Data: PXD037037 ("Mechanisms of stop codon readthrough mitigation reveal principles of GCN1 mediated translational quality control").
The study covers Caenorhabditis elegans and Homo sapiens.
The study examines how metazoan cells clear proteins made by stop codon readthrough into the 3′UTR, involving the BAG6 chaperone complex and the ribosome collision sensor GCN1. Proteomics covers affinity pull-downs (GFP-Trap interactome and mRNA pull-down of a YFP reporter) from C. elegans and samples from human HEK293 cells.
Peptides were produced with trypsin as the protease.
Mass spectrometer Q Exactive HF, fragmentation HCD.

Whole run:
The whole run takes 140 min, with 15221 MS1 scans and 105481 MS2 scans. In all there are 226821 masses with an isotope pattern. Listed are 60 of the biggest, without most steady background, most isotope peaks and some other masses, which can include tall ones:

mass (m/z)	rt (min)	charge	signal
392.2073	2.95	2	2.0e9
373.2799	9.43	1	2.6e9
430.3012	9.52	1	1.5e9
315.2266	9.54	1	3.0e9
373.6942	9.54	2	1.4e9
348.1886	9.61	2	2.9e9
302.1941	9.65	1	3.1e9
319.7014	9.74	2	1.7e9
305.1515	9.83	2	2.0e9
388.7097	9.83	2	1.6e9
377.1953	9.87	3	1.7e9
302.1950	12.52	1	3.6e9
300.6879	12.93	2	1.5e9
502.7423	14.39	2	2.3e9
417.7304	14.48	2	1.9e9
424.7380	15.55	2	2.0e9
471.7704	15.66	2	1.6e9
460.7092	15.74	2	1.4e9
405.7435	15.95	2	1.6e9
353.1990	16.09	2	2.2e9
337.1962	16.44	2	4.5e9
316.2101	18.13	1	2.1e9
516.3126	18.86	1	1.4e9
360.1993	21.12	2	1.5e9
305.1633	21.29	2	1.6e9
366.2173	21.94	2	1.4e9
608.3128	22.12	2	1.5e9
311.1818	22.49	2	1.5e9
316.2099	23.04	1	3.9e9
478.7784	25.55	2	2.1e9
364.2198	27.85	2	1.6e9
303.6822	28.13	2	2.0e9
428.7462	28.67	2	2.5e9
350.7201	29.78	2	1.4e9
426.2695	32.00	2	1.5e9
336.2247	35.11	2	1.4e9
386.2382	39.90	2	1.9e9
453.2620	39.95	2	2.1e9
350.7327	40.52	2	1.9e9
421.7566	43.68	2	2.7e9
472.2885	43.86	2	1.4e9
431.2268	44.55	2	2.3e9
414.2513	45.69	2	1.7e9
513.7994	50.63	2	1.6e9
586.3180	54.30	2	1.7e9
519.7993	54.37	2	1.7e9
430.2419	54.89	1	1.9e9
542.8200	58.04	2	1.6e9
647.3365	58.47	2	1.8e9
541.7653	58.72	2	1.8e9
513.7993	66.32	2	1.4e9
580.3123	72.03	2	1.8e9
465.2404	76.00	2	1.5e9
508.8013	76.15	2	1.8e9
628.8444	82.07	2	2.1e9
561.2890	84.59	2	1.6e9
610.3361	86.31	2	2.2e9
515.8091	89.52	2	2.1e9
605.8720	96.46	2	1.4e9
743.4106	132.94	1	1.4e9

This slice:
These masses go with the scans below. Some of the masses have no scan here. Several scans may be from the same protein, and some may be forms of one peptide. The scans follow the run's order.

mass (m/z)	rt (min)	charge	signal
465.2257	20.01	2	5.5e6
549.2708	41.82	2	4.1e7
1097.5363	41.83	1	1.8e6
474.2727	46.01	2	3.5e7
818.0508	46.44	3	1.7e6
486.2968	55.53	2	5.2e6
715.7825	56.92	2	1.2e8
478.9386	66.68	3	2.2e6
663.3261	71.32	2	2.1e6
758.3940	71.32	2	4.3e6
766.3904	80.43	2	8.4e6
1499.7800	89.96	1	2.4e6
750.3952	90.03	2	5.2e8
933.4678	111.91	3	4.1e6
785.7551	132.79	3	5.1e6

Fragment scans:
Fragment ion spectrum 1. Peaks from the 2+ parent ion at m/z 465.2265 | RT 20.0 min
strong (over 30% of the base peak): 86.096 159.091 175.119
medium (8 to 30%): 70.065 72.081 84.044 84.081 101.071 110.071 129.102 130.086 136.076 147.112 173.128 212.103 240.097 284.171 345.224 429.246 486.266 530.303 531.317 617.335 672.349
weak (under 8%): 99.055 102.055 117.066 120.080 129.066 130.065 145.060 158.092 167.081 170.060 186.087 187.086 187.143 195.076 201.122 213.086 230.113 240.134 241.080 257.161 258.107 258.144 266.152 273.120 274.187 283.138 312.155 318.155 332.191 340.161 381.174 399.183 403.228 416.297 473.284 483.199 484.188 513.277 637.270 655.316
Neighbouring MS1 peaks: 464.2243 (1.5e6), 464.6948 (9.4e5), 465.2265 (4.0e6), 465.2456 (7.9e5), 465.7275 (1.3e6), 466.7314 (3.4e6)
Peak annotations:
mz,ion
70.065,imm. P
84.044,imm. E-18
84.081,imm. K-17
101.071,a_1
102.055,imm. E
129.102,y_1-18
130.086,y_1-17
147.112,y_1
159.091,imm. W
212.103,int(GPG)
230.113,a_2
240.097,b_2-18
241.080,b_2-17
257.161,y_2-18
258.107,b_2
258.144,y_2-17
283.138,int(PGQ)
332.191,y_3
340.161,int(GPGQ)
429.246,y_4
483.199,b_4-18
484.188,b_4-17
486.266,y_5
637.270,b_6-18
655.316,y_6-17
672.349,y_6
Proposed sequence: QEWGPGQK, probability 99%
Protein: RNA polymerase-associated protein CTR9 homolog (CTR9, Q6PD62, Homo sapiens)

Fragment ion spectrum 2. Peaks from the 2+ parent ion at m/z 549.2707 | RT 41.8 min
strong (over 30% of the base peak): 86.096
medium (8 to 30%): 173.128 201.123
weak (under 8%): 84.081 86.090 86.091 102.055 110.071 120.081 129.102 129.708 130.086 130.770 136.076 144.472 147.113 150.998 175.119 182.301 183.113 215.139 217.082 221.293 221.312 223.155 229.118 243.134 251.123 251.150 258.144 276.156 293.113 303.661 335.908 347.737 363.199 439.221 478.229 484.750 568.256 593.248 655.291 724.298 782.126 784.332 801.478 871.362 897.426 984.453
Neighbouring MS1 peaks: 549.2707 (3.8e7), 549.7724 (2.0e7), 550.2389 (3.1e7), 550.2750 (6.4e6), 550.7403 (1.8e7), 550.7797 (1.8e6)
Peak annotations:
mz,ion
84.081,imm. K-17
86.096,imm. L/I
102.055,imm. E
129.102,y_1-18
130.086,y_1-17
136.076,imm. Y
147.113,y_1
173.128,a_2
183.113,b_2-18
201.123,b_2
215.139,int(LE-28)
217.082,int(ES)
243.134,int(LE)
258.144,y_2-18
276.156,y_2
293.113,int(EY)
439.221,y_3
568.256,y_4
655.291,y_5
784.332,y_6
897.426,y_7
984.453,y_8
Proposed sequence: ISLESEYEK, probability 99%
Protein: Cytochrome c oxidase assembly protein COX16 homolog, mitochondrial (COX16, Q9P0S2, Homo sapiens)

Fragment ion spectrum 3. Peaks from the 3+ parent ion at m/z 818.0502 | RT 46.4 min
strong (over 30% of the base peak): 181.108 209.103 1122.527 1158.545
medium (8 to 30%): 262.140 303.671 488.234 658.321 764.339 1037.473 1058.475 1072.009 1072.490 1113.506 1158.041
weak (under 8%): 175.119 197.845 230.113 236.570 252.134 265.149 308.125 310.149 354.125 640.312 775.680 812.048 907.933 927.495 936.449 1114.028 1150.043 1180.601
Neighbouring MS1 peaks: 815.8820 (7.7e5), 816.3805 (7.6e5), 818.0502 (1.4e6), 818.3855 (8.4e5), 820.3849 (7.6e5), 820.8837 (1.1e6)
Peak annotations: nothing assigned
Proposed sequence: unassigned

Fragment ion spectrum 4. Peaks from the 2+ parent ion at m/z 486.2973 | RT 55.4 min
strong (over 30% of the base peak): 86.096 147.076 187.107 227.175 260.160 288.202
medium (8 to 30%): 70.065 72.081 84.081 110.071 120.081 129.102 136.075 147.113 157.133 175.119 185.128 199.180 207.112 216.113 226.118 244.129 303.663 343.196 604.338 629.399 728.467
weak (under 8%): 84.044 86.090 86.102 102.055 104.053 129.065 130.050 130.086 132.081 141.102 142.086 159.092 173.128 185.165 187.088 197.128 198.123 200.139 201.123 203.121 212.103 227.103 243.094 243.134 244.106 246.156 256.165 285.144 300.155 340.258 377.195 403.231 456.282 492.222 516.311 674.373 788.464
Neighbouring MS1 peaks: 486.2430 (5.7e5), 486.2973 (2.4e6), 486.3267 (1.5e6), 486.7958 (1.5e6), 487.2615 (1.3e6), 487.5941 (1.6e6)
Peak annotations:
mz,ion
72.081,imm. V
86.096,imm. L/I
175.119,y_1
226.118,b_2-18
227.103,b_2-17
244.129,b_2
288.202,y_2
343.196,b_3
403.231,y_3
456.282,b_4
516.311,y_4
629.399,y_5
728.467,y_6
Proposed sequence: GK[Carboxymethyl]VLIDIR, probability 75%; or something else, probability 25%
Protein: Activated RNA polymerase II transcriptional coactivator p15 (SUB1, P53999, Homo sapiens), if the peptide is right

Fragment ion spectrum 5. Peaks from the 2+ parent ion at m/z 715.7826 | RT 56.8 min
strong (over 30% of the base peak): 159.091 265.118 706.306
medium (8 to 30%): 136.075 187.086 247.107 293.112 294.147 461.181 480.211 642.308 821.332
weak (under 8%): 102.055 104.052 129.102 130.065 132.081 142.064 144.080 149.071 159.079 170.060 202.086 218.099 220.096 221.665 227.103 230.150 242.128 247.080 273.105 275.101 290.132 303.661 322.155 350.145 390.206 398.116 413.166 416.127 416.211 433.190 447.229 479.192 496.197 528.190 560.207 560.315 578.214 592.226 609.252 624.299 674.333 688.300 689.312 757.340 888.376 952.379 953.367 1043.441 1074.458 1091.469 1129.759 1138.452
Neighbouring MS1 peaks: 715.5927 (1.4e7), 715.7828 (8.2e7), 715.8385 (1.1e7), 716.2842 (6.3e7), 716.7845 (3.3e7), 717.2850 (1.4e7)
Peak annotations:
mz,ion
102.055,a_1
104.052,imm. M
129.102,y_1-18
136.075,imm. Y
159.091,imm. W
227.103,int(PE)
230.150,y_2-64
265.118,a_2
275.101,b_2-18
293.112,b_2
294.147,y_2
413.166,int(PEGE)
416.211,y_4-64
461.181,b_3-18
479.192,b_3
480.211,y_4
592.226,b_4-18
609.252,y_5
642.308,y_6-64
688.300,y_6-18
706.306,y_6
821.332,y_7
888.376,y_8-64
952.379,y_8
1074.458,y_9-64
1138.452,y_9
Proposed sequence: EYWMDPEGEM[Oxidation]K, probability 99%
Protein: Activated RNA polymerase II transcriptional coactivator p15 (SUB1, P53999, Homo sapiens)

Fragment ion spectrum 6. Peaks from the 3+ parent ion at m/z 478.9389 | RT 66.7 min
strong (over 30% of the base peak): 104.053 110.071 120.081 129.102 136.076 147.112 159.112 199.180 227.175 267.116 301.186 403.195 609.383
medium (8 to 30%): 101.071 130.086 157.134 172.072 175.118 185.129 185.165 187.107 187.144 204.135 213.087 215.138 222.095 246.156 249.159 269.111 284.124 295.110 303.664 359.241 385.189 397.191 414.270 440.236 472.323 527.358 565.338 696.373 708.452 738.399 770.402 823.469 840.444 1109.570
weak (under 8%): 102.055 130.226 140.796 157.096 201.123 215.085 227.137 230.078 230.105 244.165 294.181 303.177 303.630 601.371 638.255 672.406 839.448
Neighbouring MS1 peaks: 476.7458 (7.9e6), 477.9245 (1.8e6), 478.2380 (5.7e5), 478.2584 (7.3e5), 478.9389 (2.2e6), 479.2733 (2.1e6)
Peak annotations:
mz,ion
110.071,imm. H
175.118,y_1
199.180,a_2
227.175,b_2
246.156,y_2
359.241,y_3
472.323,y_4
609.383,y_5
708.452,y_6
1109.570,y_10
Proposed sequence: LLVGNDDVHIIAR, probability 99%
Protein: E3 ubiquitin-protein ligase HUWE1 (HUWE1, Q7Z6Z7, Homo sapiens)

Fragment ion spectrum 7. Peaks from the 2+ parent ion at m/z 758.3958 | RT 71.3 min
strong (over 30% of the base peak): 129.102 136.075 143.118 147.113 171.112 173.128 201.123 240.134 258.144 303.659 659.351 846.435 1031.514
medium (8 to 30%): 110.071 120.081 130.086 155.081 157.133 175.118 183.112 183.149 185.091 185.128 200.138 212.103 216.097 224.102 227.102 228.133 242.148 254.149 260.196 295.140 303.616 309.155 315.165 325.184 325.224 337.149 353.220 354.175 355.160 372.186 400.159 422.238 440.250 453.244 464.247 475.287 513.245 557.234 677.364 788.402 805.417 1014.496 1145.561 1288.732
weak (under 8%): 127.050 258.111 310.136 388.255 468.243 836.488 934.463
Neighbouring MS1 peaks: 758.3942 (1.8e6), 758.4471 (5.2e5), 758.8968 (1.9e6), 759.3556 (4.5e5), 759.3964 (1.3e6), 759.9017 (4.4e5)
Peak annotations:
mz,ion
129.102,y_1-18
130.086,y_1-17
143.118,a_2
147.113,y_1
171.112,b_2
173.128,int(IS-28)
183.112,int(IS-18)
200.138,int(LN-28)
201.123,int(IS)
212.103,int(NP)
216.097,int(SQ)
227.102,int(PE)
228.133,int(LN)
240.134,b_3-18
242.148,int(QL)
258.144,b_3
260.196,y_2
315.165,int(SLN)
325.184,int(LNP)
337.149,int(PEQ-18)
353.220,b_4-18
355.160,int(PEQ)
388.255,y_3
468.243,b_5-17
475.287,y_4
557.234,int(PEQW[Oxidation])
659.351,y_5-18
677.364,y_5
805.417,y_6
934.463,y_7
1014.496,y_8-17
1031.514,y_8
1145.561,y_9
Proposed sequence: GISLNPEQW[Oxidation]SQLK, probability 90%
Protein: Activated RNA polymerase II transcriptional coactivator p15 (SUB1, P53999, Homo sapiens)

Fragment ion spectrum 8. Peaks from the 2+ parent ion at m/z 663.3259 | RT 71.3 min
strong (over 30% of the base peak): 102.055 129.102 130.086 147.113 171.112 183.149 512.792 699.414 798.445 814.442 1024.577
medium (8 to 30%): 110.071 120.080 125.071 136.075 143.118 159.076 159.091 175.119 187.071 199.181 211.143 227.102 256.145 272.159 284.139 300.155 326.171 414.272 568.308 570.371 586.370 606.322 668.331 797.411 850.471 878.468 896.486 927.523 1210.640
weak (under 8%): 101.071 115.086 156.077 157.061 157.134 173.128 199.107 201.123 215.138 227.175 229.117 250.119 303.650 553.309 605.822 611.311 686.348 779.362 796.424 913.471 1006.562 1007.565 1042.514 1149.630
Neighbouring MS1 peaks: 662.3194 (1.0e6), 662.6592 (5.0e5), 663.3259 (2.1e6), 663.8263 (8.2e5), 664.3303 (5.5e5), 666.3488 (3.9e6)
Peak annotations:
mz,ion
101.071,imm. Q
102.055,imm. E
159.091,imm. W
175.119,y_1
256.145,a_2
284.139,b_2
586.370,y_5
798.445,y_7
913.471,y_8
1042.514,y_9
Proposed sequence: PWEDPDLLQGR, probability 80%; or something else, probability 20%
Protein: Cytochrome c oxidase assembly protein COX16 homolog, mitochondrial (COX16, Q9P0S2, Homo sapiens), if the peptide is right

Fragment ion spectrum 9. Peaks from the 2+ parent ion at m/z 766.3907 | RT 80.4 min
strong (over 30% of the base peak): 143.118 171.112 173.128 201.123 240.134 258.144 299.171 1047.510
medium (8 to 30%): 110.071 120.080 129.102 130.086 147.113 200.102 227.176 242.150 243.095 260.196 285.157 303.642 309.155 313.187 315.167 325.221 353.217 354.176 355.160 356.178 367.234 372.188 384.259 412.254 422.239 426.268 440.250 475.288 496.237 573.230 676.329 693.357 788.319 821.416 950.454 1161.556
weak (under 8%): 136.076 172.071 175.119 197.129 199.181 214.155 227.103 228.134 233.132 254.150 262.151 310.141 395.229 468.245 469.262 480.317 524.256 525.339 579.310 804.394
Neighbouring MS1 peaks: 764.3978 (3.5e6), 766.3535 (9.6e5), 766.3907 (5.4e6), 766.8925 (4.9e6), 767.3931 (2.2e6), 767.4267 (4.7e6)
Relative to scan 7, this peptide measures about 15.99 Da heavier. The peaks in common include scan 7's b_2, b_3, y_1, y_2 and y_4. Moved by the same mass: scan 7's y_5 to 693.357, y_6 to 821.416, y_7 to 950.454, y_8 to 1047.510, y_9 to 1161.556.
Peak annotations:
mz,ion
129.102,y_1-18
130.086,y_1-17
143.118,a_2
147.113,y_1
171.112,b_2
173.128,int(IS-28)
201.123,int(IS)
214.155,int(QL-28)
227.103,int(PE)
228.134,int(LN)
240.134,b_3-18
242.150,int(QL)
258.144,b_3
260.196,y_2
315.167,int(SLN)
353.217,b_4-18
355.160,int(PEQ)
468.245,b_5-17
475.288,y_4
524.256,y_8^2
573.230,int(PEQW[Dioxidation])
676.329,y_5-17
693.357,y_5
788.319,int(PEQW[Dioxidation]SQ)
804.394,y_6-17
821.416,y_6
950.454,y_7
1047.510,y_8
1161.556,y_9
Proposed sequence: GISLNPEQW[Dioxidation]SQLK, probability 90%
Protein: Activated RNA polymerase II transcriptional coactivator p15 (SUB1, P53999, Homo sapiens)

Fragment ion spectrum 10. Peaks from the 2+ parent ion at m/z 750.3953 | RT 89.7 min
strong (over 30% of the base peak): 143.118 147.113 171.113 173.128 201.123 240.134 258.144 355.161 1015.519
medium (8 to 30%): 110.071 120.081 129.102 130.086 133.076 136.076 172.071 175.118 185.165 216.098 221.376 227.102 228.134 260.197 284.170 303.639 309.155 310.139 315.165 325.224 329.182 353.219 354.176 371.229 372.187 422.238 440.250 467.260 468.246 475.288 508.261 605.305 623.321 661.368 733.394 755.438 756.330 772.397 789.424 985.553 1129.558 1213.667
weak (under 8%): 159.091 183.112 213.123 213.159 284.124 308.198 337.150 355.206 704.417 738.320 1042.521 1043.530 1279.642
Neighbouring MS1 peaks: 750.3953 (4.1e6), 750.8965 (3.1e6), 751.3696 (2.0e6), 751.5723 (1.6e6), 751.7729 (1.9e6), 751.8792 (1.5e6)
Relative to scan 7, this peptide measures about 16.00 Da lighter. Shared peaks include scan 7's b_2, b_3, y_1, y_2 and y_4. Moved by the same mass: scan 7's y_5 to 661.368, y_6 to 789.424, y_8 to 1015.519, y_9 to 1129.558.
Peak annotations:
mz,ion
129.102,y_1-18
130.086,y_1-17
143.118,a_2
147.113,y_1
159.091,imm. W
171.113,b_2
173.128,int(IS-28)
183.112,int(IS-18)
201.123,int(IS)
216.098,int(SQ)
227.102,int(PE)
228.134,int(LN)
240.134,b_3-18
258.144,b_3
260.197,y_2
315.165,int(SLN)
329.182,int(SQL)
337.150,int(PEQ-18)
353.219,b_4-18
355.161,int(PEQ)
371.229,b_4
467.260,b_5-18
468.246,b_5-17
475.288,y_4
508.261,y_8^2
661.368,y_5
756.330,int(PEQWSQ)
772.397,y_6-17
789.424,y_6
1015.519,y_8
1129.558,y_9
Proposed sequence: GISLNPEQWSQLK, probability 99%
Protein: Activated RNA polymerase II transcriptional coactivator p15 (SUB1, P53999, Homo sapiens)

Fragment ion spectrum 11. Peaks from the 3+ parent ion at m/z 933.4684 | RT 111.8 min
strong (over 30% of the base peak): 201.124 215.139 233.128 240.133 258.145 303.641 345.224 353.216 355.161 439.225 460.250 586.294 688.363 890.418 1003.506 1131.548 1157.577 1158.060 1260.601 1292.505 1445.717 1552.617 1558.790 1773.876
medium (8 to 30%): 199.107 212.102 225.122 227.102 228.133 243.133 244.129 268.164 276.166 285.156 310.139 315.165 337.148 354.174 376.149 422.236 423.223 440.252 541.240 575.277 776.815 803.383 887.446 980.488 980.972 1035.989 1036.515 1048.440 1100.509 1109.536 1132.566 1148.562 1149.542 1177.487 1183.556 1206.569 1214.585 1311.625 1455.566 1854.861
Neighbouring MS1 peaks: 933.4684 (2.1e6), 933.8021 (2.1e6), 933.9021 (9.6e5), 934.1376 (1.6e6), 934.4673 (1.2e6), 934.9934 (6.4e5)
Compared with scan 10, this peptide measures about 1298.61 Da heavier. The peaks in common include that scan's b_3. Shifted by that mass, divided by the ion's charge: scan 10's y_1 to 1445.717 (y_12 here), y_2 to 1558.790 (y_13 here), y_4 to 1773.876 (y_15 here), y_8^2 to 1157.577 (y_19^2 here).
Peak annotations:
mz,ion
199.107,int(PE-28)
201.124,int(IS)
212.102,int(NP)
227.102,int(PE)
228.133,int(LN)
240.133,b_3-18
258.145,b_3
315.165,int(K[Carbamidomethyl]E)
337.148,int(PEQ-18)
345.224,y_3
353.216,b_4-18
355.161,int(PEQ)
460.250,y_4
541.240,int(PEQW)
575.277,y_5
688.363,y_6
803.383,y_7
887.446,y_15^2
890.418,y_8
980.488,y_16^2
1003.506,y_9
1035.989,y_17-17^2
1100.509,y_18-17^2
1131.548,y_10
1148.562,y_19-18^2
1157.577,y_19^2
1214.585,y_20^2
1260.601,y_11
1445.717,y_12
1558.790,y_13
1773.876,y_15
Proposed sequence: GISLNPEQWSQLK[Carbamidomethyl]EQISDIDDAVR, probability 90%
Protein: Activated RNA polymerase II transcriptional coactivator p15 (SUB1, P53999, Homo sapiens)

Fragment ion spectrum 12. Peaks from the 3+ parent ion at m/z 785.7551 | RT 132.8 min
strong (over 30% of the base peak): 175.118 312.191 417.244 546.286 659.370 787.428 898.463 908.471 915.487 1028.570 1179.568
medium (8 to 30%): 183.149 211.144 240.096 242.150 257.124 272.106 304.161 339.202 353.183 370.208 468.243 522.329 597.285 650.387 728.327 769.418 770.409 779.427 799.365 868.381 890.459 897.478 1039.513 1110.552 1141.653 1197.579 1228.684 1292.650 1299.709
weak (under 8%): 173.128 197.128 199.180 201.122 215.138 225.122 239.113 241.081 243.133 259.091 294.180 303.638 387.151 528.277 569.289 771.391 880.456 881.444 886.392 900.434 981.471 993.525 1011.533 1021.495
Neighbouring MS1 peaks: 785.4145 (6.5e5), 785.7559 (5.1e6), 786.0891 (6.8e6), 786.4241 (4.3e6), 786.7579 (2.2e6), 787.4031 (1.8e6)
Peak annotations:
mz,ion
175.118,y_1
225.122,b_2-17
242.150,b_2
528.277,b_8^2
779.427,p-18^3
890.459,b_7-18
898.463,b_16^2
908.471,b_7
1299.709,y_13
Proposed sequence: QLMHERLFGHSSTSALSAILR at M+1, probability 35%; or something else, probability 65%
Protein: E3 ubiquitin-protein ligase HUWE1 (HUWE1, Q7Z6Z7, Homo sapiens), if the peptide is right

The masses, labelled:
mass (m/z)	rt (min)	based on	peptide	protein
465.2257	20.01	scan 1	QEWGPGQK	CTR9
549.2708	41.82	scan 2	ISLESEYEK	COX16
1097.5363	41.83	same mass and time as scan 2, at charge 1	ISLESEYEK	COX16
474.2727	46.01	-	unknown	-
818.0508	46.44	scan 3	unknown	-
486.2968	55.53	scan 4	GK[Carboxymethyl]VLIDIR (uncertain)	SUB1, if the peptide is right
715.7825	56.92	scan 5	EYWMDPEGEM[Oxidation]K	SUB1
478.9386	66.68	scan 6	LLVGNDDVHIIAR	HUWE1
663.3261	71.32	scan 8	PWEDPDLLQGR (uncertain)	COX16, if the peptide is right
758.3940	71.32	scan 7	GISLNPEQW[Oxidation]SQLK	SUB1
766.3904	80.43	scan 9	GISLNPEQW[Dioxidation]SQLK	SUB1
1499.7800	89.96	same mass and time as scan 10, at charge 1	GISLNPEQWSQLK	SUB1
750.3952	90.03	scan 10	GISLNPEQWSQLK	SUB1
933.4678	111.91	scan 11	GISLNPEQWSQLK[Carbamidomethyl]EQISDIDDAVR	SUB1
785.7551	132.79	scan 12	QLMHERLFGHSSTSALSAILR at M+1 (only a guess)	HUWE1, if the peptide is right

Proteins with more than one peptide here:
- Scans 5, 7, 9, 10 and 11: 3 peptides of Activated RNA polymerase II transcriptional coactivator p15 (SUB1, P53999, Homo sapiens). These scans cover residues 87-97 and 102-125 of its 127 residues. Scan 4 may belong here too.